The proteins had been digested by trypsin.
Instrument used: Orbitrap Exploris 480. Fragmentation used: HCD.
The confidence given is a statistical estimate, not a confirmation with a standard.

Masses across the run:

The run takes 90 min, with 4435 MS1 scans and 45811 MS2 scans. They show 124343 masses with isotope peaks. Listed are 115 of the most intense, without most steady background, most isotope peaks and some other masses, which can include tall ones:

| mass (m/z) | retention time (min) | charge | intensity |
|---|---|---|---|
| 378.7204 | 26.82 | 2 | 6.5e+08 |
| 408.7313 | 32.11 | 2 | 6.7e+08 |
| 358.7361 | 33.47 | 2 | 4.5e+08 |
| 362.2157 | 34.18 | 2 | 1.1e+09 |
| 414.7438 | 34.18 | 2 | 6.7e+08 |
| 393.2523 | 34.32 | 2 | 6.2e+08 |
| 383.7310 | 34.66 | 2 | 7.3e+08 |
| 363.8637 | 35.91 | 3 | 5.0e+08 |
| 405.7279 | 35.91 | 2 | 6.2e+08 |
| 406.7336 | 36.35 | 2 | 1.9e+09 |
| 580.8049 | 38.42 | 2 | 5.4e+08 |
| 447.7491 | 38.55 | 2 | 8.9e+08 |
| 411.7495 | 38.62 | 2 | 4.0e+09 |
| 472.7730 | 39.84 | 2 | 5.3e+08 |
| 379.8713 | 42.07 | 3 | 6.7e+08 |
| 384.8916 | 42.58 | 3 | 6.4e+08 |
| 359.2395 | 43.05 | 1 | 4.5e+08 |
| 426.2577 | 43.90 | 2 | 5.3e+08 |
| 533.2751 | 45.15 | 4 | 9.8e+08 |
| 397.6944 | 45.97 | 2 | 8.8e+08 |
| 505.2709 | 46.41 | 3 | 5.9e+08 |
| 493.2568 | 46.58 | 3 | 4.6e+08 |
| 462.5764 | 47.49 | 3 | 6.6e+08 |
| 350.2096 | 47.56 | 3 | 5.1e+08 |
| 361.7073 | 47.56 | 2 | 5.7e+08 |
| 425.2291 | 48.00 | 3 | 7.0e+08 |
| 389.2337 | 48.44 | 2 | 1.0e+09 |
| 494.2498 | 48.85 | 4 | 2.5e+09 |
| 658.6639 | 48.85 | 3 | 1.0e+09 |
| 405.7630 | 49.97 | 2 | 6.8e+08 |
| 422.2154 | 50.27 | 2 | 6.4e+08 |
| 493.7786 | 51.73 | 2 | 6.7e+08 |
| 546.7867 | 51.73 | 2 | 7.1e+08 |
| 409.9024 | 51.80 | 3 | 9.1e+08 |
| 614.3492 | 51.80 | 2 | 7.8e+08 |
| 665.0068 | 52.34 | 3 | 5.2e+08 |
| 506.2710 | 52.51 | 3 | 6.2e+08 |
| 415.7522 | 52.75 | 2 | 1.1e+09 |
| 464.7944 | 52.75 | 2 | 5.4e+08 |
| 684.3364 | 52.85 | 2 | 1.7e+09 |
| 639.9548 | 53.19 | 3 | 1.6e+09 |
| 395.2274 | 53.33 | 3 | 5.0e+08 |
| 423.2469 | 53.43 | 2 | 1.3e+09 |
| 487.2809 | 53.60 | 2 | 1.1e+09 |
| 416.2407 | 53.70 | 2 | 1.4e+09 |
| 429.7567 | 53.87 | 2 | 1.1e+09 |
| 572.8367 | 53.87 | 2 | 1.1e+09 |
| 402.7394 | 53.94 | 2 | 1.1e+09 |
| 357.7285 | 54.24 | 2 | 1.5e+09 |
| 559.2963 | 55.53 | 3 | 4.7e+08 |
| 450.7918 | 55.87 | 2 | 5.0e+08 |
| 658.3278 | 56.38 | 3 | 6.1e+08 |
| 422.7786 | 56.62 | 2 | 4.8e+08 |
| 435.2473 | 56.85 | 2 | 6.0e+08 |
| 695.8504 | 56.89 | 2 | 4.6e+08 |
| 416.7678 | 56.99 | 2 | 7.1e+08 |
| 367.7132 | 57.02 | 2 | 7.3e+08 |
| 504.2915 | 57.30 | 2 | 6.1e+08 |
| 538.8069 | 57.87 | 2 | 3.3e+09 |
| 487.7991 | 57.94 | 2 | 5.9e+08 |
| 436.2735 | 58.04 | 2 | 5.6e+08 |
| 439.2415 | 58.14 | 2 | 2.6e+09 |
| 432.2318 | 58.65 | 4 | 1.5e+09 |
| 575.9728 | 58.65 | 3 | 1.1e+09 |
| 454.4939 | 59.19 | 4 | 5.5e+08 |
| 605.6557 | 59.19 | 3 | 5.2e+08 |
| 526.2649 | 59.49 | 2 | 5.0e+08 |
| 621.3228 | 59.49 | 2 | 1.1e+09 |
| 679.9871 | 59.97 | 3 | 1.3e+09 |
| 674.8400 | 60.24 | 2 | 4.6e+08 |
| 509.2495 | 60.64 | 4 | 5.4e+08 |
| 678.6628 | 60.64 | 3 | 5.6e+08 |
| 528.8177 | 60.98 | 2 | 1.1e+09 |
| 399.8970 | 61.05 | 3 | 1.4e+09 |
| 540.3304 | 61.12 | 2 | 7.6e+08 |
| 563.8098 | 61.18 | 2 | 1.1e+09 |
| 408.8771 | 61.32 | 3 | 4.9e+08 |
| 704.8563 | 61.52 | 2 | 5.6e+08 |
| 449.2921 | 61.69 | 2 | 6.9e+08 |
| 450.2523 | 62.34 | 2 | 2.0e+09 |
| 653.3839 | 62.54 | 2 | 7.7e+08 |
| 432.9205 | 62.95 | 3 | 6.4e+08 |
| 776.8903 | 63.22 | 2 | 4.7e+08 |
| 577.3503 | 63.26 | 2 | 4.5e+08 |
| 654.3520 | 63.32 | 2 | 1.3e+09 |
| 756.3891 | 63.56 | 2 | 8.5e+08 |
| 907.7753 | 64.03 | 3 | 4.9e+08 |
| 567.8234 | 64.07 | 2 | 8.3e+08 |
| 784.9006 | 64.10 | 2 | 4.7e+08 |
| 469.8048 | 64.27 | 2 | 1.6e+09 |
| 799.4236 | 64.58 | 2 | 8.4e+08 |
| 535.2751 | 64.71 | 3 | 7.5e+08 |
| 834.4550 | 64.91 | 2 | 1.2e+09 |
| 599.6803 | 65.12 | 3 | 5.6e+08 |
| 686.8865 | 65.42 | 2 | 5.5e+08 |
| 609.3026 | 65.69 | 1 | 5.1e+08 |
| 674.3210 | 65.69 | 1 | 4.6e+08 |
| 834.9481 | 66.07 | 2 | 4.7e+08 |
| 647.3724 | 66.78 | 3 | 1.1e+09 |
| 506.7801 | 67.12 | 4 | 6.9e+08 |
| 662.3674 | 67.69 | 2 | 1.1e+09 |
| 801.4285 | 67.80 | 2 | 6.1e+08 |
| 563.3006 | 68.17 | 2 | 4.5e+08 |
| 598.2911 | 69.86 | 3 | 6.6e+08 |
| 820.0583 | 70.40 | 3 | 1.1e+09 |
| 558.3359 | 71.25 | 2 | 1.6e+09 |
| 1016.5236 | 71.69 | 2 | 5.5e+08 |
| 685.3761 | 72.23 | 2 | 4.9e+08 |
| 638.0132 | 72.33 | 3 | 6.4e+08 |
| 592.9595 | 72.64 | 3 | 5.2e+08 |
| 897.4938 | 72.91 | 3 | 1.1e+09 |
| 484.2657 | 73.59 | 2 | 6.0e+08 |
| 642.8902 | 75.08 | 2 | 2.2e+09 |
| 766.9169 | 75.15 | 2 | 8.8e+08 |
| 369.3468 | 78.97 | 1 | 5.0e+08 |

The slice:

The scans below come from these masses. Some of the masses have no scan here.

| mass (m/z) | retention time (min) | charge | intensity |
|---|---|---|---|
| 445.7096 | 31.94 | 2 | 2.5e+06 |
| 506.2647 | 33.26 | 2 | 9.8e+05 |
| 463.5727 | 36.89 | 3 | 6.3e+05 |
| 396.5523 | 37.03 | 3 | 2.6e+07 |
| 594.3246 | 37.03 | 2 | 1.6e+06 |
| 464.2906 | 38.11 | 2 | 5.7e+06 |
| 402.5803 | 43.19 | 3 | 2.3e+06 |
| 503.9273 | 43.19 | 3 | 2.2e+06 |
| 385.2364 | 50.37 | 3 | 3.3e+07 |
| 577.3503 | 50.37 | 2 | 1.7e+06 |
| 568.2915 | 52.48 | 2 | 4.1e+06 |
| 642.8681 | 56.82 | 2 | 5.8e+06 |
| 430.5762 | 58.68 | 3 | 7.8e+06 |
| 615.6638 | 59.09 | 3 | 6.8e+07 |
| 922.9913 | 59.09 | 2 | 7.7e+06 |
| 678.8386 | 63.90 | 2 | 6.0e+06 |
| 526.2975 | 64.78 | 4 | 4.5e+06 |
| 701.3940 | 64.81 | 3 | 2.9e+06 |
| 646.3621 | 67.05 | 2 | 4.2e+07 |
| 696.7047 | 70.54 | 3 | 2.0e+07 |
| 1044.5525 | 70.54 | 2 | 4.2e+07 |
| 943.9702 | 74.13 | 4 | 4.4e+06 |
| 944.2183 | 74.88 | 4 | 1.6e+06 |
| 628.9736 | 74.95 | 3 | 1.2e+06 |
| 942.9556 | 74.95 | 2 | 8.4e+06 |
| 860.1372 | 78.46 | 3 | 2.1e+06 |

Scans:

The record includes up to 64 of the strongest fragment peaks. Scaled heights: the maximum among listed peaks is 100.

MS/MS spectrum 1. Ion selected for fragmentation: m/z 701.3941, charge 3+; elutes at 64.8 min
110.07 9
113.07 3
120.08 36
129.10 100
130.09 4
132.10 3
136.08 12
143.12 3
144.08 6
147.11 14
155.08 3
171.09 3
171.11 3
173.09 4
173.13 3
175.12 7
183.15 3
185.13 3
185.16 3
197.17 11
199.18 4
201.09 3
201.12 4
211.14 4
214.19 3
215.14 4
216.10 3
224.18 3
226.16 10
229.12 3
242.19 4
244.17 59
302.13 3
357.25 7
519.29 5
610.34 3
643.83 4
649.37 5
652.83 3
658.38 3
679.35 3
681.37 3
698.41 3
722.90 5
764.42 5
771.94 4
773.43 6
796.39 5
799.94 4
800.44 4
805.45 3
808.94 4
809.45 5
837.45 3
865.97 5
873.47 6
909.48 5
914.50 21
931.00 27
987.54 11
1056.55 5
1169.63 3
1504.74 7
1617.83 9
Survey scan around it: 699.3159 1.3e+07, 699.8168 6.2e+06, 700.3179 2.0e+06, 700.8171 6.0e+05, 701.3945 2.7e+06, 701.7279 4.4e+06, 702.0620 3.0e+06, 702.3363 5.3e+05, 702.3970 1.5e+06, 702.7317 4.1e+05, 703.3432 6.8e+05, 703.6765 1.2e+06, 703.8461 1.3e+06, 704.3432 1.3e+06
Proposed peptides:
1. KIGALARPDDIFFTAELPK	confident
Assigned peaks:
120.08 → Imm-F
129.10 → y1-18
130.09 → y1-17
143.12 → int IG-28
147.11 → y1
155.08 → int TA-18
171.11 → int IG
173.09 → int TA
183.15 → int LP-28
185.13 → int AL
201.09 → int AE
201.12 → int DI-28
211.14 → int LP
214.19 → a2
224.18 → b2-18
226.16 → y2-18
229.12 → int DI
242.19 → b2
244.17 → y2
302.13 → int TAE
357.25 → y3
519.29 → b10^2
649.37 → b12^2
658.38 → y6
722.90 → b13^2
764.42 → b14-18^2
773.43 → b14^2
799.94 → b15-18^2
800.44 → b15-18^2 iso1
805.45 → y7
808.94 → b15^2
809.45 → b15^2 iso1
873.47 → b16^2
931.00 → y17^2
987.54 → y18^2

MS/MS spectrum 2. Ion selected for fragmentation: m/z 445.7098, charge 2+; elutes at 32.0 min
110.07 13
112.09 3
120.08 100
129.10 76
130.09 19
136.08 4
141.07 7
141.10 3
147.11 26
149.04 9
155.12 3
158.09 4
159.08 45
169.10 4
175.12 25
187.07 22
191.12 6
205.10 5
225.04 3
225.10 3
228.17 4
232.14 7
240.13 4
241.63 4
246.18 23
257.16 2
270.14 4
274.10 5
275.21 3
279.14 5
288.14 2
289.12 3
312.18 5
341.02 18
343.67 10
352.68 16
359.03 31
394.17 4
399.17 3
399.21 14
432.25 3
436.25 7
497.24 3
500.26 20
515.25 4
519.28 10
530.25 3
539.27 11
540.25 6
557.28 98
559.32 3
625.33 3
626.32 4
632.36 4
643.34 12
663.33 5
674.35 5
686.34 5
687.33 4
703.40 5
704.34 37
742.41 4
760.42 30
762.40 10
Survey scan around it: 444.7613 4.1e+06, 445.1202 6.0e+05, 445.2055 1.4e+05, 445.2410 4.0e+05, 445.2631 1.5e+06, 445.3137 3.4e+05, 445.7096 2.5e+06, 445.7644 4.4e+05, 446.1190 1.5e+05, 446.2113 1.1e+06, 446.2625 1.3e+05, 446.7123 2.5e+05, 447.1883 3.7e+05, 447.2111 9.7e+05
Proposed peptides:
1. DAFGTSHR	confident
Assigned peaks:
110.07 → Imm-H
112.09 → Imm-R-17
120.08 → Imm-F
158.09 → y1-17
159.08 → a2
175.12 → y1
187.07 → b2
205.10 → int FG
225.10 → int SH
241.63 → y4-18^2
270.14 → y5-18^2
279.14 → y5^2
312.18 → y2
343.67 → y6-18^2
352.68 → y6^2
399.21 → y3
500.26 → y4
539.27 → y5-18
540.25 → y5-17
557.28 → y5
686.34 → y6-18
704.34 → y6

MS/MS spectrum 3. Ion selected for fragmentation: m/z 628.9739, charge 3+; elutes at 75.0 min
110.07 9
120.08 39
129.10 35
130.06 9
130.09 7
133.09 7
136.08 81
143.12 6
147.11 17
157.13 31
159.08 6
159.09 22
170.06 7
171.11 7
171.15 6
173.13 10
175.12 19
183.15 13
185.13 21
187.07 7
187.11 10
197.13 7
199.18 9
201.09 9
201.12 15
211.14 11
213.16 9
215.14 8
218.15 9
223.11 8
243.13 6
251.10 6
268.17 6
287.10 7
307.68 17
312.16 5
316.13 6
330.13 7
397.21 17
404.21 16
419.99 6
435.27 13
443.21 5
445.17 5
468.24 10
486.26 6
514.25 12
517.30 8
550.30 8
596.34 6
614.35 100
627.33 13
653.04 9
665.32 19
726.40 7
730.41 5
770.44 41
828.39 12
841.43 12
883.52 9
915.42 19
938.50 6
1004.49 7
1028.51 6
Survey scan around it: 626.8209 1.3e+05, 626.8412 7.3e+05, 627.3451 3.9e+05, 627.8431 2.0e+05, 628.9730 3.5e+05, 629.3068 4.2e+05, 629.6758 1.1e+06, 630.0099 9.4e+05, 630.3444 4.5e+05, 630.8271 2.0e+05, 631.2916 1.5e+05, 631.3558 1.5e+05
Proposed peptides:
1. ALWEELDISYDDFIR	confident
Assigned peaks:
120.08 → Imm-F
136.08 → Imm-Y
157.13 → a2
159.09 → Imm-W
175.12 → y1
185.13 → b2
435.27 → y3
445.17 → int WEE
550.30 → y4
665.32 → y5
828.39 → y6
915.42 → y7
1028.51 → y8
Probably co-isolated: ALAEEIVDYLGVPLGEAK [z=3] - y1 147.11, y2 218.15, y4 404.21, b5 514.25, y5 517.30, y6 614.35, b6 627.33, b7 726.40, y8 770.44, b8 841.43, y9 883.52, b9 1004.49

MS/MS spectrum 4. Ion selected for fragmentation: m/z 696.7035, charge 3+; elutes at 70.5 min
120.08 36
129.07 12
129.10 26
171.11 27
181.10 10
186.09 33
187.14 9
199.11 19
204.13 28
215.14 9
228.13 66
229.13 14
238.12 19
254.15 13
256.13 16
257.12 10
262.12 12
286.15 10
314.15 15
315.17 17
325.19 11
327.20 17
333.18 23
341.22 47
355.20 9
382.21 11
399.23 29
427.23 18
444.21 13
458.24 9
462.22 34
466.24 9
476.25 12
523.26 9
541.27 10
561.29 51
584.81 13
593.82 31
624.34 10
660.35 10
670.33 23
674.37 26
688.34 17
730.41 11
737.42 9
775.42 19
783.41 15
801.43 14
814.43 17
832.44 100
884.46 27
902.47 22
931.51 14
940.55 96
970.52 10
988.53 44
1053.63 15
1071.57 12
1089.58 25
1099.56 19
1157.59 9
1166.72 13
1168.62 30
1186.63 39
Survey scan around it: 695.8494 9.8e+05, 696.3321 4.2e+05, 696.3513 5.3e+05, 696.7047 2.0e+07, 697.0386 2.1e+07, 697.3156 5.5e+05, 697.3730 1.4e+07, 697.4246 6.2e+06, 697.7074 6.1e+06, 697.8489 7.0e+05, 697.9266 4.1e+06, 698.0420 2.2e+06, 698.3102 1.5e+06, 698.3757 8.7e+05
Proposed peptides:
1. AGGAGLGGFLTPTGVGTIVEEGK	confident
Assigned peaks:
120.08 → Imm-F
129.07 → b2
129.10 → y1-18
171.11 → int GL
181.10 → int TP-18
186.09 → b3
187.14 → int LT-28
199.11 → int TP
204.13 → y2
215.14 → int LT
229.13 → a4
238.12 → int PTG-18
256.13 → int PTG
257.12 → b4
262.12 → int GGF
286.15 → a5
314.15 → b5
315.17 → y3-18
333.18 → y3
355.20 → int PTGV
399.23 → a6
427.23 → b6
444.21 → y4-18
462.22 → y4
466.24 → b7-18
523.26 → b8-18
541.27 → b8
561.29 → y5
584.81 → y12-18^2
593.82 → y12^2
660.35 → a9
670.33 → b9-18
674.37 → y6
688.34 → b9
775.42 → y7
783.41 → b10-18
801.43 → b10
814.43 → y8-18
832.44 → y8
884.46 → b11-18
902.47 → b11
931.51 → y9
970.52 → y10-18
988.53 → y10
1071.57 → y11-18
1089.58 → y11
1157.59 → b14
1168.62 → y12-18
1186.63 → y12
Probably co-isolated: VQIIPLGGLGEIGK [z=2] - b2 228.13, b3 341.22, y8 730.41, y10 940.55, y11 1053.63, y12 1166.72

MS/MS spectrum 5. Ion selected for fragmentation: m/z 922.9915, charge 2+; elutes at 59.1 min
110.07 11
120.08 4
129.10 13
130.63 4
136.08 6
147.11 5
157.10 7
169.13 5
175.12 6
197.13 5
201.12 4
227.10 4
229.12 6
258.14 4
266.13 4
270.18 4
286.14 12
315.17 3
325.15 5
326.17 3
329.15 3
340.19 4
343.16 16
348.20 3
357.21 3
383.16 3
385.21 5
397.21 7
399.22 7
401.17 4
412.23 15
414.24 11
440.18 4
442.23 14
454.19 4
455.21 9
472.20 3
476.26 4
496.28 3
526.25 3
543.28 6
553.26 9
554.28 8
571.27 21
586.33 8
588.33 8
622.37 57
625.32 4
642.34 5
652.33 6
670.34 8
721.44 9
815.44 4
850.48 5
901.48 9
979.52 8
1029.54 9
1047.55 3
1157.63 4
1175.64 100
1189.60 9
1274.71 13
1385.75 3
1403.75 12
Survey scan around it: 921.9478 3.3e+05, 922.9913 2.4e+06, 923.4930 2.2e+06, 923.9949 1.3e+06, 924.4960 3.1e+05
Proposed peptides:
1. GDLGVEVPVEEVPIHQK	confident
Assigned peaks:
110.07 → Imm-H
129.10 → y1-18
147.11 → y1
157.10 → int GV
169.13 → int VP-28
197.13 → int VP
201.12 → int DL-28
229.12 → int DL
258.14 → a3
266.13 → int HQ
270.18 → int LGV
286.14 → b3
315.17 → a4
325.15 → b4-18
326.17 → int EVP
343.16 → b4
348.20 → int PIH
385.21 → int DLGV
399.22 → int LGVE
412.23 → y3
414.24 → a5
442.23 → b5
455.21 → int PVEE
476.26 → int PIHQ
543.28 → a6
553.26 → b6-18
554.28 → int PVEEV
571.27 → b6
588.33 → y10^2
622.37 → y5
642.34 → a7
652.33 → b7-18
670.34 → b7
721.44 → y6
850.48 → y7
979.52 → y8
1157.63 → y10-18
1175.64 → y10
1274.71 → y11
1385.75 → y12-18
1403.75 → y12

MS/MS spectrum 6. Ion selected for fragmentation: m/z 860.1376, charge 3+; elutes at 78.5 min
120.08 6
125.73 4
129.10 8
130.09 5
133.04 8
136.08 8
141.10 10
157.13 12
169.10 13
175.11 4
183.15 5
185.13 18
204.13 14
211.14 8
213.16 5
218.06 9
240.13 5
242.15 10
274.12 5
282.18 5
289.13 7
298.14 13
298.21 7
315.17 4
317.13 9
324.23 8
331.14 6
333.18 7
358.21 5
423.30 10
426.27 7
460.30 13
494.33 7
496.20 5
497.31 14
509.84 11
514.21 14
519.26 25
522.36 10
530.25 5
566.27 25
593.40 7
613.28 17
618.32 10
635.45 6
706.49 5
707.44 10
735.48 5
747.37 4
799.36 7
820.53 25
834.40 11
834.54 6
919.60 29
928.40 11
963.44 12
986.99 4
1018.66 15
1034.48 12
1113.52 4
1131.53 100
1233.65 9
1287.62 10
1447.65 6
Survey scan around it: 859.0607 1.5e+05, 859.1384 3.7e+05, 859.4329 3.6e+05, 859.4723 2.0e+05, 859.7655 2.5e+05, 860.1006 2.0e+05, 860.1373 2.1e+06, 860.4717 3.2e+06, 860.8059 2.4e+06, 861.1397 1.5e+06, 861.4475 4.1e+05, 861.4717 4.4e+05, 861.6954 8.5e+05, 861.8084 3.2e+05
Proposed peptides:
1. ALLQAPLIVVLC(+57.02)GVPAESEVWEGK	confident
Assigned peaks:
129.10 → y1-18
130.09 → y1-17
133.04 → Imm-C(cam)
141.10 → int AP-28
157.13 → a2
169.10 → int AP
183.15 → int PL-28
185.13 → b2
204.13 → y2
211.14 → int PL
213.16 → int IV
218.06 → int C(+57.02)G
242.15 → int LQ
274.12 → int LC(+57.02)
282.18 → int APL
298.14 → int PAE
298.21 → b3
315.17 → y3-18
317.13 → int C(+57.02)GV
324.23 → int PLI
331.14 → int LC(+57.02)G
333.18 → y3
423.30 → int PLIV
426.27 → b4
497.31 → b5
514.21 → int PAESE
519.26 → y4
522.36 → int PLIVV
566.27 → y10^2
613.28 → int PAESEV
618.32 → y5
635.45 → int PLIVVL
707.44 → b7
747.37 → y6
820.53 → b8
834.40 → y7
919.60 → b9
963.44 → y8
1018.66 → b10
1034.48 → y9
1113.52 → y10-18
1131.53 → y10
1287.62 → y12
1447.65 → y13

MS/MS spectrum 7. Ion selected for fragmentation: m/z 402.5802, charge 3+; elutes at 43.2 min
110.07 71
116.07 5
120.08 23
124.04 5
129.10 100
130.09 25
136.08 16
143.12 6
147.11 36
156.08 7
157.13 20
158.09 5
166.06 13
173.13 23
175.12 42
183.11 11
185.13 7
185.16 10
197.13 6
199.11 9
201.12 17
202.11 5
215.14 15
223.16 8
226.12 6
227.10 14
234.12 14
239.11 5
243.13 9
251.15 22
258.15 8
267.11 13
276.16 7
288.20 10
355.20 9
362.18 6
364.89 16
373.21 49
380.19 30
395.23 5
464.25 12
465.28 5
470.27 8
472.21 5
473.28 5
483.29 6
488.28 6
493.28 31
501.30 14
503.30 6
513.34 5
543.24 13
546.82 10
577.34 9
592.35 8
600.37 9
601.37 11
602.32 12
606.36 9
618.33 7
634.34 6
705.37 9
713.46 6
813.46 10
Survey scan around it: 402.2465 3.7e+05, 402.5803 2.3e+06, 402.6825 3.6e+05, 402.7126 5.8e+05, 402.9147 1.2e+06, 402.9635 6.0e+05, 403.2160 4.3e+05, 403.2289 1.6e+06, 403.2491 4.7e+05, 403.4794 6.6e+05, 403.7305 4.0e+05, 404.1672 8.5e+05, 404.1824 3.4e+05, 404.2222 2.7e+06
Proposed peptides:
1. LHELLVKPEK	confident
Assigned peaks:
110.07 → Imm-H
129.10 → y1-18
130.09 → y1-17
147.11 → y1
223.16 → a2
251.15 → b2
258.15 → y2-18
276.16 → y2
355.20 → y3-18
362.18 → b3-18
364.89 → y9^3
373.21 → y3
380.19 → b3
465.28 → a4
483.29 → y4-18
493.28 → b4
501.30 → y4
546.82 → y9^2
600.37 → y5
606.36 → b5
713.46 → y6

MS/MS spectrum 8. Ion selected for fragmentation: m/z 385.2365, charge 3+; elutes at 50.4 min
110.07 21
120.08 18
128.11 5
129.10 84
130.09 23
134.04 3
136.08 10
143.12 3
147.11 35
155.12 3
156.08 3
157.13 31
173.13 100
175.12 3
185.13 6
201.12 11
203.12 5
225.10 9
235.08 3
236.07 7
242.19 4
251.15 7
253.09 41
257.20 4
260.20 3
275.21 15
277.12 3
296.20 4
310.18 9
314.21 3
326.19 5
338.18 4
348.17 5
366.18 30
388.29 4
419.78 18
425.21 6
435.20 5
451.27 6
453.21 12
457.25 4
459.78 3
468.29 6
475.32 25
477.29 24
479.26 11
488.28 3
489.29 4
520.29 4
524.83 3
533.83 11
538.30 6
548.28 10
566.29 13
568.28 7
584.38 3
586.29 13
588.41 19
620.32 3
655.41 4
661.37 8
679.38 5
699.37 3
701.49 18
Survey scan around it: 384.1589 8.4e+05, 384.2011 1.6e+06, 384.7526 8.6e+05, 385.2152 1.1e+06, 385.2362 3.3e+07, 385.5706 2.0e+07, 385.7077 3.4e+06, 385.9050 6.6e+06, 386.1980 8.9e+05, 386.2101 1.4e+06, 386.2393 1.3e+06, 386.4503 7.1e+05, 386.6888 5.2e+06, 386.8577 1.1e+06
Proposed peptides:
1. SLDHLISLKK	confident
Assigned peaks:
110.07 → Imm-H
129.10 → y1-18
130.09 → y1-17
147.11 → y1
173.13 → a2
201.12 → b2
225.10 → int DH-28
242.19 → int LK
251.15 → int HL
253.09 → int DH
257.20 → y2-18
275.21 → y2
296.20 → int LIS-18
314.21 → int LIS
366.18 → int LDH
388.29 → y3
419.78 → y7^2
425.21 → a4
435.20 → b4-18
451.27 → int HLIS
453.21 → b4
468.29 → y8-18^2
475.32 → y4
477.29 → y8^2
479.26 → int LDHL
524.83 → y9-18^2
533.83 → y9^2
538.30 → a5
548.28 → b5-18
566.29 → b5
588.41 → y5
661.37 → b6-18
679.38 → b6
701.49 → y6

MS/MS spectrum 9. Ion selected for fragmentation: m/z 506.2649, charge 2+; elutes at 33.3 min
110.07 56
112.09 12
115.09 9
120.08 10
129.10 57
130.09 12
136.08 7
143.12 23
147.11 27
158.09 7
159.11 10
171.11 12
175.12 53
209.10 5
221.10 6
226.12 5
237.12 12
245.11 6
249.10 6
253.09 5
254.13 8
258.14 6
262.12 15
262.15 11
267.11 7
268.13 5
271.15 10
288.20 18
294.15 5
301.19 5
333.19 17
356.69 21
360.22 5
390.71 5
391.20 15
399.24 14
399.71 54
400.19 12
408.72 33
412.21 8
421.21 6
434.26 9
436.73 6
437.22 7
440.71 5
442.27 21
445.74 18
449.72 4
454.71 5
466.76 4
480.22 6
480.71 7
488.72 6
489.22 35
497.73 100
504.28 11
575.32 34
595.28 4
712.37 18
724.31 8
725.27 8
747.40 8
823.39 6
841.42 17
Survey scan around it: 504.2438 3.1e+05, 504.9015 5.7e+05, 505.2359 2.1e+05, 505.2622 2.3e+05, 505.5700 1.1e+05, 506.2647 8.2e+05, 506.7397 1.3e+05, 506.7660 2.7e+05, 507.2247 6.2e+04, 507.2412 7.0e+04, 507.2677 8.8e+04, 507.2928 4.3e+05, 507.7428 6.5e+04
Proposed peptides:
1. AVEHALESR	confident
Assigned peaks:
110.07 → Imm-H
112.09 → Imm-R-17
143.12 → a2
158.09 → y1-17
171.11 → b2
175.12 → y1
262.15 → y2
356.69 → y6^2
412.21 → y7-18^2
421.21 → y7^2
504.28 → y4
575.32 → y5
712.37 → y6
841.42 → y7

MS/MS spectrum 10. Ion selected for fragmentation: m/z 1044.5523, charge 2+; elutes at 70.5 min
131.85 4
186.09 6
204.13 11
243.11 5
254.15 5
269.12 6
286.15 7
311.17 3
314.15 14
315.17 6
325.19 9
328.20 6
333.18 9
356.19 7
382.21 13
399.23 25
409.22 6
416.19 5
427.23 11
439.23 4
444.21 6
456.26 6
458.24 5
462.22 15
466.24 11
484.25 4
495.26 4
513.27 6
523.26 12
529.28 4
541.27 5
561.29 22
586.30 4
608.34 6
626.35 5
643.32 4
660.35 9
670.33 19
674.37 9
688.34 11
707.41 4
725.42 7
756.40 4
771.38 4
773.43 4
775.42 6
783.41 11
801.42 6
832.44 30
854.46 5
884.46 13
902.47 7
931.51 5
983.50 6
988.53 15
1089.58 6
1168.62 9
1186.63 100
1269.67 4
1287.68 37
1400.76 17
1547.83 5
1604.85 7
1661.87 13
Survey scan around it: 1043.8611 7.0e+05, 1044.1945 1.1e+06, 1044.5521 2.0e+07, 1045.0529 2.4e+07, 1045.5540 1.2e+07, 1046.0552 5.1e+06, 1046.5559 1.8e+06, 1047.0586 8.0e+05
The same neutral mass as scan 4, at another charge and at about the same time. Recurring here: scan 4's y5, y6, y7, y8, y9, y10, y11 and y12.
Proposed peptides:
1. AGGAGLGGFLTPTGVGTIVEEGK	confident
Assigned peaks:
186.09 → b3
204.13 → y2
243.11 → int GGAG
286.15 → a5
314.15 → b5
315.17 → y3-18
333.18 → y3
399.23 → a6
409.22 → b6-18
427.23 → b6
444.21 → y4-18
456.26 → a7
462.22 → y4
466.24 → b7-18
484.25 → b7
513.27 → a8
523.26 → b8-18
541.27 → b8
561.29 → y5
660.35 → a9
670.33 → b9-18
674.37 → y6
688.34 → b9
773.43 → a10
775.42 → y7
783.41 → b10-18
801.42 → b10
832.44 → y8
884.46 → b11-18
902.47 → b11
931.51 → y9
988.53 → y10
1089.58 → y11
1168.62 → y12-18
1186.63 → y12
1269.67 → y13-18
1287.68 → y13
1400.76 → y14
1547.83 → y15
1604.85 → y16
1661.87 → y17

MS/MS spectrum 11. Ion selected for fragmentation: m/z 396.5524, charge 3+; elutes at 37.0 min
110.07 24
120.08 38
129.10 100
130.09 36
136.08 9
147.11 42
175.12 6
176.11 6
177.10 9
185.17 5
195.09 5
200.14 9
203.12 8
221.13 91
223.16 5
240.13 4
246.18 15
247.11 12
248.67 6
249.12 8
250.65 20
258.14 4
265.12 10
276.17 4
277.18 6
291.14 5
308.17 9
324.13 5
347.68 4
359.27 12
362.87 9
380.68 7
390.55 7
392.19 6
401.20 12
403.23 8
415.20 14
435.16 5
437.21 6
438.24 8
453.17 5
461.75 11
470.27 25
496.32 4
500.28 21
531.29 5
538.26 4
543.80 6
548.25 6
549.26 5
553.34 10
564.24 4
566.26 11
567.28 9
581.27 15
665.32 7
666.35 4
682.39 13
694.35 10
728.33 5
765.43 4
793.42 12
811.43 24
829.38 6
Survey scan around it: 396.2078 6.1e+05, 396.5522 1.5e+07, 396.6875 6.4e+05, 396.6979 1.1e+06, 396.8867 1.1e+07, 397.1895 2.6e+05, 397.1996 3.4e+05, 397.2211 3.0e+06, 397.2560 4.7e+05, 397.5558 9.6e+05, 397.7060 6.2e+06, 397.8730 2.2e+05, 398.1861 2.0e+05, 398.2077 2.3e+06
Proposed peptides:
1. TFKEEGHLVK	confident
Assigned peaks:
110.07 → Imm-H
120.08 → Imm-F
129.10 → y1-18
130.09 → y1-17
147.11 → y1
195.09 → int GH
221.13 → a2
240.13 → int KE-18
246.18 → y2
248.67 → y4^2
249.12 → b2
258.14 → int KE
276.17 → int FK
277.18 → y5^2
308.17 → int GHL
324.13 → int EGH
359.27 → y3
362.87 → y9^3
390.55 → precursor-18^3
415.20 → b7^2
437.21 → int EGHL
453.17 → int EEGH
461.75 → y8-17^2
470.27 → y8^2
496.32 → y4
543.80 → y9^2
553.34 → y5
682.39 → y6
793.42 → y7-18
811.43 → y7
829.38 → b7

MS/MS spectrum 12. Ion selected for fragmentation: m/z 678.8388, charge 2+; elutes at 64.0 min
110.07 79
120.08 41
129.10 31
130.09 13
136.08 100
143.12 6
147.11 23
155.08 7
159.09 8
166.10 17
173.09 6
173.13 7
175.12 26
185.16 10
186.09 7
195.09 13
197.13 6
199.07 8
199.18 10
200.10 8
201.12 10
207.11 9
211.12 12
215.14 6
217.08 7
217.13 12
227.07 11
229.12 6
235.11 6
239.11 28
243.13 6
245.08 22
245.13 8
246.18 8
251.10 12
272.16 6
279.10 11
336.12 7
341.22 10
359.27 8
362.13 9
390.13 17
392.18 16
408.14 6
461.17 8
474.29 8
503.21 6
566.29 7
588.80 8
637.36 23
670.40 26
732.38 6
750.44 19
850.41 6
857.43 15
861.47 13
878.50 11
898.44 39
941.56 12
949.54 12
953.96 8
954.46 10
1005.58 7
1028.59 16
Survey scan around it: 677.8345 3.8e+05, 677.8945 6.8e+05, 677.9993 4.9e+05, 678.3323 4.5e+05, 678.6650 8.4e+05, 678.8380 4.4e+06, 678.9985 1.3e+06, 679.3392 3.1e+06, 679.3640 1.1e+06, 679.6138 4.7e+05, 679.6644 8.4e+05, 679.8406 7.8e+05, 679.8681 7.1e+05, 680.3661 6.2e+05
Proposed peptides:
1. EDYAQIYDLVK	confident
Assigned peaks:
129.10 → y1-18
130.09 → y1-17
136.08 → Imm-Y
147.11 → y1
217.08 → a2
227.07 → b2-18
245.08 → b2
246.18 → y2
359.27 → y3
390.13 → b3-18
392.18 → int IYD
408.14 → b3
461.17 → b4-18
474.29 → y4
637.36 → y5
750.44 → y6
861.47 → y7-17
878.50 → y7
949.54 → y8

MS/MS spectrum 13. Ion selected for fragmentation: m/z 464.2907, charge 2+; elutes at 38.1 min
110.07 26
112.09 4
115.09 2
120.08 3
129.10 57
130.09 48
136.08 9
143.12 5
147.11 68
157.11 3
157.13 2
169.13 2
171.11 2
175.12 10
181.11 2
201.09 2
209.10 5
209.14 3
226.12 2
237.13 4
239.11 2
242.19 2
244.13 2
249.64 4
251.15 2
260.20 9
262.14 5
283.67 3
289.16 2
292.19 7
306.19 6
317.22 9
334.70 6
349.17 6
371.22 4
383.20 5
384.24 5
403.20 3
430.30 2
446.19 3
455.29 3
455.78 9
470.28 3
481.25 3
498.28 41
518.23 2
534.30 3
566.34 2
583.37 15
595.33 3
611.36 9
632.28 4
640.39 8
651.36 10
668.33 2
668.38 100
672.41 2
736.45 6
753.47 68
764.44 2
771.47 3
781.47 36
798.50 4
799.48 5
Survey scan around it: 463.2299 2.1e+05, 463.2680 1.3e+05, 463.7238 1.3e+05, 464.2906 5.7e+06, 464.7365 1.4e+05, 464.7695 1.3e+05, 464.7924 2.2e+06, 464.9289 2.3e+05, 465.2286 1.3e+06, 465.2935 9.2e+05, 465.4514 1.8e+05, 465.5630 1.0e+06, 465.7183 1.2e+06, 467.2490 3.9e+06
Proposed peptides:
1. RVQNLGIK	confident
Assigned peaks:
112.09 → Imm-R-17
129.10 → y1-18
130.09 → y1-17
143.12 → int LG-28
147.11 → y1
171.11 → int LG
242.19 → y2-18
249.64 → b4^2
260.20 → y2
306.19 → b5^2
317.22 → y3
334.70 → b6^2
384.24 → b3
430.30 → y4
455.29 → precursor-18^2
455.78 → precursor-17^2
481.25 → b4-17
498.28 → b4
583.37 → a5
611.36 → b5
640.39 → a6
651.36 → b6-17
668.38 → b6
672.41 → y6
753.47 → a7
764.44 → b7-17
771.47 → y7
781.47 → b7

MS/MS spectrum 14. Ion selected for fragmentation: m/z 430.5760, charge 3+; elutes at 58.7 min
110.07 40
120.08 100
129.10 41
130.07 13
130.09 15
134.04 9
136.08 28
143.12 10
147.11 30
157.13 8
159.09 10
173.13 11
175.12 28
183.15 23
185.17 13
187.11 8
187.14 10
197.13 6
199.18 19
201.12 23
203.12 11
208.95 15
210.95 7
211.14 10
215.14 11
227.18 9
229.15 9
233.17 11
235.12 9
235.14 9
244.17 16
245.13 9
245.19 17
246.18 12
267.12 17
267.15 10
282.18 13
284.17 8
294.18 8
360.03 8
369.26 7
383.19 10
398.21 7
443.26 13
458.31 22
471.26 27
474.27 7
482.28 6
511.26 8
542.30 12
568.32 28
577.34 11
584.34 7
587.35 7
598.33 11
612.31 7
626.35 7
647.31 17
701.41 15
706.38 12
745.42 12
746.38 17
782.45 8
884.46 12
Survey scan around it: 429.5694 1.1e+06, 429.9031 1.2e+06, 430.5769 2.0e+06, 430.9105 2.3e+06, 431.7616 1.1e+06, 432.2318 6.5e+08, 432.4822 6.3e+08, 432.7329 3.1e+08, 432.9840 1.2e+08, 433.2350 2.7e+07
Proposed peptides: unidentified

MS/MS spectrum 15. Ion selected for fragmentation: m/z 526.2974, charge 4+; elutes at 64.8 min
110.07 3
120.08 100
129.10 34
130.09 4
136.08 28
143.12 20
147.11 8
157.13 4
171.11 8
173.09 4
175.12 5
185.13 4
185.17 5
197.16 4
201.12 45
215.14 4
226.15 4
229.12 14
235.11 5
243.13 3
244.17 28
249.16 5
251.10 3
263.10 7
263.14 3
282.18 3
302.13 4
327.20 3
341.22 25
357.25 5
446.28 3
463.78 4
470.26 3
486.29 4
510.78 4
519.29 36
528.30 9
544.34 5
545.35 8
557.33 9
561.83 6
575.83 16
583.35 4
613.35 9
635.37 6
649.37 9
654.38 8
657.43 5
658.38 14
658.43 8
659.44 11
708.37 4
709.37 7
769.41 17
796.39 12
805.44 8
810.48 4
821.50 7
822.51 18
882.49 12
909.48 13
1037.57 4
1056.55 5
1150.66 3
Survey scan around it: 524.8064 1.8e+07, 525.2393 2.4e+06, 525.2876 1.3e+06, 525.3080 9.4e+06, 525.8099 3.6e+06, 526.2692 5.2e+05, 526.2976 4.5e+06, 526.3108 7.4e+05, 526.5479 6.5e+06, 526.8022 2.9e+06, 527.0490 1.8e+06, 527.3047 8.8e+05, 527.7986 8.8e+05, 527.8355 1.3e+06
The same neutral mass as scan 1, at another charge and at about the same time. Shared peaks include scan 1's b10^2, b12^2, y1, y2, y3, y6 and y7.
Proposed peptides:
1. KIGALARPDDIFFTAELPK	confident
Assigned peaks:
120.08 → Imm-F
129.10 → y1-18
130.09 → y1-17
147.11 → y1
226.15 → y2-18
244.17 → y2
282.18 → b3-17
302.13 → int TAE
357.25 → y3
486.29 → y4
510.78 → b10-17^2
519.29 → b10^2
557.33 → y5
575.83 → b11^2
649.37 → b12^2
658.38 → y6
805.44 → y7
1037.57 → b10
1150.66 → b11

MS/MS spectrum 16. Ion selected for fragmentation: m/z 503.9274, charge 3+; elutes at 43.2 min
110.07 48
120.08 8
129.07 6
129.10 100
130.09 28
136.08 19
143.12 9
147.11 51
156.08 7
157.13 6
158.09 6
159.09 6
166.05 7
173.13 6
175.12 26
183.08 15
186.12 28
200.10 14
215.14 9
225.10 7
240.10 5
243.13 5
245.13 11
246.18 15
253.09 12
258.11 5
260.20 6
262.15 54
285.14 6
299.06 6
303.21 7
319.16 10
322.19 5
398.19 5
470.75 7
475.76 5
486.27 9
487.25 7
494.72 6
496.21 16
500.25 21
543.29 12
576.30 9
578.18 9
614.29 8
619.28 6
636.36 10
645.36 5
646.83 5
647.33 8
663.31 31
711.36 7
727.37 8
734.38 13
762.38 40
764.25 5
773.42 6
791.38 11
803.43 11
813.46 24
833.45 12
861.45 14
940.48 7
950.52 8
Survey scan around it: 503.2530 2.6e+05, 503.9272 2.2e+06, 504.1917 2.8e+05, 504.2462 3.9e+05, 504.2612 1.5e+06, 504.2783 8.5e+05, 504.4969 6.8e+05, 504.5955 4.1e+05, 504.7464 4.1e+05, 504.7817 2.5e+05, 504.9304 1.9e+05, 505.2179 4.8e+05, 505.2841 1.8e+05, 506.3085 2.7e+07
Proposed peptides:
1. AQQEIHGAVSGLGKD	likely
Assigned peaks:
110.07 → Imm-H
183.08 → b2-17
200.10 → b2
319.16 → y3
470.75 → y10^2
576.30 → y6
646.83 → y13-18^2
647.33 → y13-17^2
711.36 → y14-17^2
803.43 → y9
940.48 → y10

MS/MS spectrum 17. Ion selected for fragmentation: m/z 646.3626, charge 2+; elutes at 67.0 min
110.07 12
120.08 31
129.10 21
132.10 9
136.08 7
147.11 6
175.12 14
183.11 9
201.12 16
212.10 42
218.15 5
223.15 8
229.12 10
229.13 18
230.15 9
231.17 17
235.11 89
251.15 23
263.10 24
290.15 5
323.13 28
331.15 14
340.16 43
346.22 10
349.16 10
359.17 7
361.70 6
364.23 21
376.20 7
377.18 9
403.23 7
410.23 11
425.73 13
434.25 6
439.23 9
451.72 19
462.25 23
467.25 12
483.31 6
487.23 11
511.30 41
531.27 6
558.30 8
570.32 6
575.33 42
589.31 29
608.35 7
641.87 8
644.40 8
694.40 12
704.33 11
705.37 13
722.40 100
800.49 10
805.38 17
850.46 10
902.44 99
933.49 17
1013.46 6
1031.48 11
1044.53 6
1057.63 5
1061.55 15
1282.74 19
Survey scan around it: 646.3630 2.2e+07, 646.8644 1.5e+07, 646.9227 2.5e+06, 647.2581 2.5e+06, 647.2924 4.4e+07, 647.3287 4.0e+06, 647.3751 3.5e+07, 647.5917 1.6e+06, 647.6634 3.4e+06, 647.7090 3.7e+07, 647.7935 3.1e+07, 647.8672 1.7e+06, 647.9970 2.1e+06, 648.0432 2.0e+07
Proposed peptides:
1. NPHLIFPNQVI	confident
Assigned peaks:
110.07 → Imm-H
120.08 → Imm-F
132.10 → y1
212.10 → b2
231.17 → y2
331.15 → b3-18
340.16 → int PNQ
349.16 → b3
359.17 → int FPN
361.70 → b6^2
364.23 → int HLI
410.23 → b7^2
434.25 → a4
439.23 → int PNQV
462.25 → b4
467.25 → b8^2
487.23 → int FPNQ
511.30 → int HLIF
558.30 → b5-17
570.32 → y5
575.33 → b5
608.35 → int PHLIF
694.40 → a6
705.37 → b6-17
722.40 → b6
933.49 → b8
1044.53 → b9-17
1061.55 → b9

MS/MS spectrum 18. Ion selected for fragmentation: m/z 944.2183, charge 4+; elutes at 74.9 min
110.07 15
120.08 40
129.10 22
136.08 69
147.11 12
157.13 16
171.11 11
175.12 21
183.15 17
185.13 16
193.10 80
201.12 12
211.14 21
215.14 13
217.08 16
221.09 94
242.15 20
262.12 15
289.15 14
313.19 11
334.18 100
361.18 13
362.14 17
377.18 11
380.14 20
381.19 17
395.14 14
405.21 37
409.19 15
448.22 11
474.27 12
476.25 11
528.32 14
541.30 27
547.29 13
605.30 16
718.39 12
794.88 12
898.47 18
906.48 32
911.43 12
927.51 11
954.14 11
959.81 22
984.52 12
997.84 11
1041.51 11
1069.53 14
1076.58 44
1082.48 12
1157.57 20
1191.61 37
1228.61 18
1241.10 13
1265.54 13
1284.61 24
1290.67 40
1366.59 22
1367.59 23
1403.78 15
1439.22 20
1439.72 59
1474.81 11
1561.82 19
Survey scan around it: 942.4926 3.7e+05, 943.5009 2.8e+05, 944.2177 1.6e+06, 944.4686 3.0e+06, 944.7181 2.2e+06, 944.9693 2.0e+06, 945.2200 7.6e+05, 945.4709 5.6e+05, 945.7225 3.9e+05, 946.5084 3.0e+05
Proposed peptides:
1. GYLAYSELPLVSHDFN(+0.98)GNPHSAIVDGLSTLMLGER	likely
2. GYLAYSELPLVSHDFNGN(+0.98)PHSAIVDGLSTLMLGER	unlikely
The peaks do not settle the modification site.
Assigned peaks (top candidate):
110.07 → Imm-H
120.08 → Imm-F
136.08 → Imm-Y
157.13 → int LA-28
171.11 → int GL
175.12 → y1
183.15 → int LP-28
185.13 → int LA
193.10 → a2
201.12 → int LS
211.14 → int LP
215.14 → int TL
217.08 → int SE
221.09 → b2
334.18 → b3
361.18 → y3
362.14 → int YSE-18
380.14 → int YSE
405.21 → b4
474.27 → y4
605.30 → y5
718.39 → y6
898.47 → y17^2
906.48 → y8
959.81 → y27^3
1041.51 → y20^2
1069.53 → y30^3
1076.58 → y10
1157.57 → b33^3
1191.61 → y11
1241.10 → y23^2
1284.61 → y24^2
1290.67 → y12
1439.22 → y27^2
1439.72 → y27^2 iso1
1474.81 → y14
1561.82 → y15

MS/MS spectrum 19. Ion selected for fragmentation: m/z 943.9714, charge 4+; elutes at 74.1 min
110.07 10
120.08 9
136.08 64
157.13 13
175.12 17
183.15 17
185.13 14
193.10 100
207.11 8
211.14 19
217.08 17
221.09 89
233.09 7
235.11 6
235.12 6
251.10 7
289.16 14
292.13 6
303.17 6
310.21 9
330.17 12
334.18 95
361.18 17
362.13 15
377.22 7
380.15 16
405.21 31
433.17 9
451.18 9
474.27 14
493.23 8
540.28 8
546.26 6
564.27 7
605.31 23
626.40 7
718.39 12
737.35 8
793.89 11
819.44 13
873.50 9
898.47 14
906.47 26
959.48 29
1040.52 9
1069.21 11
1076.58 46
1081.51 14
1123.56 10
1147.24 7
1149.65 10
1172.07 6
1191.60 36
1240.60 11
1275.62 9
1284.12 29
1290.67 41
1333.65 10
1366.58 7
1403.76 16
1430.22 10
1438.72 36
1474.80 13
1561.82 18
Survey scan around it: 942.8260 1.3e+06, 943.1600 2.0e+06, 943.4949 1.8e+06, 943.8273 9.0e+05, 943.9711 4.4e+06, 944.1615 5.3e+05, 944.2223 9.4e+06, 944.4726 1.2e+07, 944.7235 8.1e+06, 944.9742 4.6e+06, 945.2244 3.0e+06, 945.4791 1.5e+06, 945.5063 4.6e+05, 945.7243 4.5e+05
Proposed peptides:
1. GYLAYSELPLVSHDFNGNPHSAIVDGLSTLMLGER	confident
Assigned peaks:
110.07 → Imm-H
120.08 → Imm-F
136.08 → Imm-Y
157.13 → int LA-28
175.12 → y1
183.15 → int LP-28
185.13 → int LA
193.10 → a2
207.11 → int AY-28
211.14 → int LP
217.08 → int SE
221.09 → b2
233.09 → int YS-18
235.11 → int AY
235.12 → int PH
251.10 → int YS
310.21 → int PLV
330.17 → int SEL
334.18 → b3
361.18 → y3
362.13 → int YSE-18
377.22 → a4
380.15 → int YSE
405.21 → b4
451.18 → int AYSE
474.27 → y4
493.23 → int YSEL
605.31 → y5
718.39 → y6
819.44 → y7
898.47 → y17^2
906.47 → y8
959.48 → y27^3
1069.21 → y30^3
1076.58 → y10
1123.56 → y31^3
1147.24 → y32^3
1172.07 → y22^2
1191.60 → y11
1240.60 → y23^2
1275.62 → y24-17^2
1284.12 → y24^2
1290.67 → y12
1333.65 → y25^2
1403.76 → y13
1430.22 → y27-17^2
1438.72 → y27^2
1474.80 → y14
1561.82 → y15

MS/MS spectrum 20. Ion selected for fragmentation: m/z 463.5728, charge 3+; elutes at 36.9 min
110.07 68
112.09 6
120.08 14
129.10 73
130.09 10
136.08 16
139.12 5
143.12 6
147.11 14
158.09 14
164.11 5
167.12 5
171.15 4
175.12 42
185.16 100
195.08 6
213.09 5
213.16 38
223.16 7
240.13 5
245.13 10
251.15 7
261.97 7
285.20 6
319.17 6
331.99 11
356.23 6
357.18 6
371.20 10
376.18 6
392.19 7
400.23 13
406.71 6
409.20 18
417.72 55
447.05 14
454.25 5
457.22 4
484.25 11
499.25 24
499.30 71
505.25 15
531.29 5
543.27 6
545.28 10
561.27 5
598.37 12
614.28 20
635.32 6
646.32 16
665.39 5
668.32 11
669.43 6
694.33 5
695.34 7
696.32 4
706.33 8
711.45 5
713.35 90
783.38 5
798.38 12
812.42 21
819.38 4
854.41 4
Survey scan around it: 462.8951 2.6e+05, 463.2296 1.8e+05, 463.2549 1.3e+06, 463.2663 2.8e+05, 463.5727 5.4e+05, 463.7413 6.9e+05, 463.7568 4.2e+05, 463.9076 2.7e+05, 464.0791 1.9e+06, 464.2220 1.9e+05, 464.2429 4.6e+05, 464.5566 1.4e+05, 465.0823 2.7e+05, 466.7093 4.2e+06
Proposed peptides:
1. HLQGVAHDNLER	probable
Assigned peaks:
110.07 → Imm-H
112.09 → Imm-R-17
158.09 → y1-17
175.12 → y1
223.16 → a2
251.15 → b2
392.19 → y6^2
531.29 → y4
561.27 → y10-17^2
646.32 → y5
783.38 → y6
854.41 → y7

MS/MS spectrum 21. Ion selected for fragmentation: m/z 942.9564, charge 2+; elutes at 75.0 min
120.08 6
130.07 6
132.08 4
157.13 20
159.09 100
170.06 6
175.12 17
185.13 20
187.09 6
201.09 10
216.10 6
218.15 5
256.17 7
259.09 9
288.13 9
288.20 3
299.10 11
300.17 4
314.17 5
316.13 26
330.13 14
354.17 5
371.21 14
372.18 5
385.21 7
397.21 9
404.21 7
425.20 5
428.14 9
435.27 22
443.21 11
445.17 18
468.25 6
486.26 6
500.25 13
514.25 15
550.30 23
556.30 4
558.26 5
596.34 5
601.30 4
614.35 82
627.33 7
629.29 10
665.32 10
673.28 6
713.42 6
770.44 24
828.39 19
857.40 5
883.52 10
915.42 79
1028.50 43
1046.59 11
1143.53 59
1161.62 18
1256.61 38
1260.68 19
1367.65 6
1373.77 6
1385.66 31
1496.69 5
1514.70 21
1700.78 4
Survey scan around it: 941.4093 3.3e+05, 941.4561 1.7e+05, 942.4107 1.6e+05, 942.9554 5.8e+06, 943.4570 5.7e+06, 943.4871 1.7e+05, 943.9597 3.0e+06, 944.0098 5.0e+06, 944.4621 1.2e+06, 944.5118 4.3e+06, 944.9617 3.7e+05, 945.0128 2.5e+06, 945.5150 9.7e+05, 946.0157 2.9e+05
The same neutral mass as scan 3, in a different charge state and at about the same time. The peaks in common include scan 3's b2, y1, y3, y4, y5, y6, y7 and y8.
Proposed peptides:
1. ALWEELDISYDDFIR	confident
Assigned peaks:
120.08 → Imm-F
157.13 → a2
159.09 → Imm-W
175.12 → y1
185.13 → b2
259.09 → int EE
288.13 → int WE-28
288.20 → y2
300.17 → int LW
316.13 → int WE
354.17 → int EEL-18
371.21 → b3
372.18 → int EEL
435.27 → y3
445.17 → int WEE
500.25 → b4
550.30 → y4
558.26 → int LWEE
601.30 → a5
629.29 → b5
665.32 → y5
828.39 → y6
857.40 → b7
915.42 → y7
1028.50 → y8
1143.53 → y9
1256.61 → y10
1367.65 → y11-18
1385.66 → y11
1496.69 → y12-18
1514.70 → y12
1700.78 → y13

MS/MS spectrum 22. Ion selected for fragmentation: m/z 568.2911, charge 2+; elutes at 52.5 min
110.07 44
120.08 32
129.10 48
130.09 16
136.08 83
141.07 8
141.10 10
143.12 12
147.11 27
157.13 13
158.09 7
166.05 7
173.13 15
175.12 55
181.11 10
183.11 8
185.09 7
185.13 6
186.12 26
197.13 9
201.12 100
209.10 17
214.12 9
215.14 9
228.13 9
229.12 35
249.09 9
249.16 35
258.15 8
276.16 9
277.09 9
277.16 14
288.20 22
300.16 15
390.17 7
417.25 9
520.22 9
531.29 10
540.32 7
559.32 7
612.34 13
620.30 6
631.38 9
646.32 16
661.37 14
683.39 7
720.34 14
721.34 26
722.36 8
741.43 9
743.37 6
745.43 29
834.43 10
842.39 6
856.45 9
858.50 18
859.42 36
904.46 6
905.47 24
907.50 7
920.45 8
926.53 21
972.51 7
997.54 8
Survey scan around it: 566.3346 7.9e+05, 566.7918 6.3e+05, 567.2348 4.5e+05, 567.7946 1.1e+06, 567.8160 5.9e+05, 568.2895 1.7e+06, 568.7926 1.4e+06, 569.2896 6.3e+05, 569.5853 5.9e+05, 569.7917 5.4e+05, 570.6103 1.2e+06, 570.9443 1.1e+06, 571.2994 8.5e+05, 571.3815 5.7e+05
Proposed peptides:
1. YLNVDQDLR	confident
Assigned peaks:
136.08 → Imm-Y
158.09 → y1-17
175.12 → y1
249.16 → a2
277.16 → b2
288.20 → y2
531.29 → y4
646.32 → y5
842.39 → y7-17
859.42 → y7
972.51 → y8
Probably co-isolated: DIAITVEDEK [z=2] - y1 147.11, b2 229.12, y2 276.16, b3 300.16, y4 520.22, y6 720.34, y8 904.46

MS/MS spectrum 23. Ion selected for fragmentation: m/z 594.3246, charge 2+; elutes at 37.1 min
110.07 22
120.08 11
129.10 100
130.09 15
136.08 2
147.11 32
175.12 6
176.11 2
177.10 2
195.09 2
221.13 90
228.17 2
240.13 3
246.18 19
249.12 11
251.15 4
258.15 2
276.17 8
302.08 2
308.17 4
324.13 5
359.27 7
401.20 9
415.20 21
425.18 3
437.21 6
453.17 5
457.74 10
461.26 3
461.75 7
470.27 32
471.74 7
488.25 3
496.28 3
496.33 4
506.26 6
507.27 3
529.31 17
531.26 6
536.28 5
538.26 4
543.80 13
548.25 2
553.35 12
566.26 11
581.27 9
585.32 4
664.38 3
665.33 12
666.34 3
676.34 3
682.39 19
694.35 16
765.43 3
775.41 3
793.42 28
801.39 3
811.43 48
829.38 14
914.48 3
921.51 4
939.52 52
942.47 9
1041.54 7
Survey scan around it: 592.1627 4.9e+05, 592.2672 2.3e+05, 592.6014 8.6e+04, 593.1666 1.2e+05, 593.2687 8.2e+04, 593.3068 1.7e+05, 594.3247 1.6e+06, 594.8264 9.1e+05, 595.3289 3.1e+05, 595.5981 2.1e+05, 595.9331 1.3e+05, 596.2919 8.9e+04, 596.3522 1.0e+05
Same neutral mass as scan 11, at another charge and at about the same time. Recurring here: scan 11's y2, y3, y4, y5, y6, y7, y8^2 and y9^2.
Proposed peptides:
1. TFKEEGHLVK	confident
Assigned peaks:
110.07 → Imm-H
120.08 → Imm-F
129.10 → y1-18
130.09 → y1-17
147.11 → y1
195.09 → int GH
221.13 → a2
228.17 → y2-18
240.13 → int KE-18
246.18 → y2
249.12 → b2
251.15 → int HL
258.15 → int KE
276.17 → int FK
308.17 → int GHL
324.13 → int EGH
359.27 → y3
415.20 → b7^2
437.21 → int EGHL
453.17 → int EEGH
461.26 → y8-18^2
461.75 → y8-17^2
470.27 → y8^2
471.74 → b8^2
488.25 → b4-18
496.33 → y4
506.26 → b4
543.80 → y9^2
553.35 → y5
585.32 → precursor-18^2
664.38 → y6-18
682.39 → y6
793.42 → y7-18
801.39 → a7
811.43 → y7
829.38 → b7
914.48 → a8
921.51 → y8-18
939.52 → y8
942.47 → b8
1041.54 → b9

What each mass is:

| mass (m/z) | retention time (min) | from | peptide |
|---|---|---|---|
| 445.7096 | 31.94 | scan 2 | DAFGTSHR |
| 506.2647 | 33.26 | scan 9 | AVEHALESR |
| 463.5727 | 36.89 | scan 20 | HLQGVAHDNLER |
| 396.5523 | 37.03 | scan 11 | TFKEEGHLVK |
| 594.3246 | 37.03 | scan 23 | TFKEEGHLVK |
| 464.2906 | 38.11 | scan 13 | RVQNLGIK |
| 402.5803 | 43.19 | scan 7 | LHELLVKPEK |
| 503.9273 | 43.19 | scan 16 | AQQEIHGAVSGLGKD (uncertain) |
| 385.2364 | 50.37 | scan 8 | SLDHLISLKK |
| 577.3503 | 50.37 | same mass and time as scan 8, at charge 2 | SLDHLISLKK |
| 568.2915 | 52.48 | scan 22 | YLNVDQDLR |
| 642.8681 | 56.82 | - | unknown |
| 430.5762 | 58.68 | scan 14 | unknown |
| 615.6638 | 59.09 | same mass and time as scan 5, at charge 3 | GDLGVEVPVEEVPIHQK |
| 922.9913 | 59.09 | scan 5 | GDLGVEVPVEEVPIHQK |
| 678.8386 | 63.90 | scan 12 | EDYAQIYDLVK |
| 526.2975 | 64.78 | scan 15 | KIGALARPDDIFFTAELPK |
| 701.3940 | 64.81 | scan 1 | KIGALARPDDIFFTAELPK |
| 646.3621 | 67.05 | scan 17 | NPHLIFPNQVI |
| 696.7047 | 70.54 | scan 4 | AGGAGLGGFLTPTGVGTIVEEGK |
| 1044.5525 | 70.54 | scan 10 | AGGAGLGGFLTPTGVGTIVEEGK |
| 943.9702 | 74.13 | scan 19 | GYLAYSELPLVSHDFNGNPHSAIVDGLSTLMLGER |
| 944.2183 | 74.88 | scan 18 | GYLAYSELPLVSHDFN(+0.98)GNPHSAIVDGLSTLMLGER (site uncertain) |
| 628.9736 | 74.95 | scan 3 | ALWEELDISYDDFIR |
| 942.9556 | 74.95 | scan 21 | ALWEELDISYDDFIR |
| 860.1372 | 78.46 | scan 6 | ALLQAPLIVVLC(+57.02)GVPAESEVWEGK |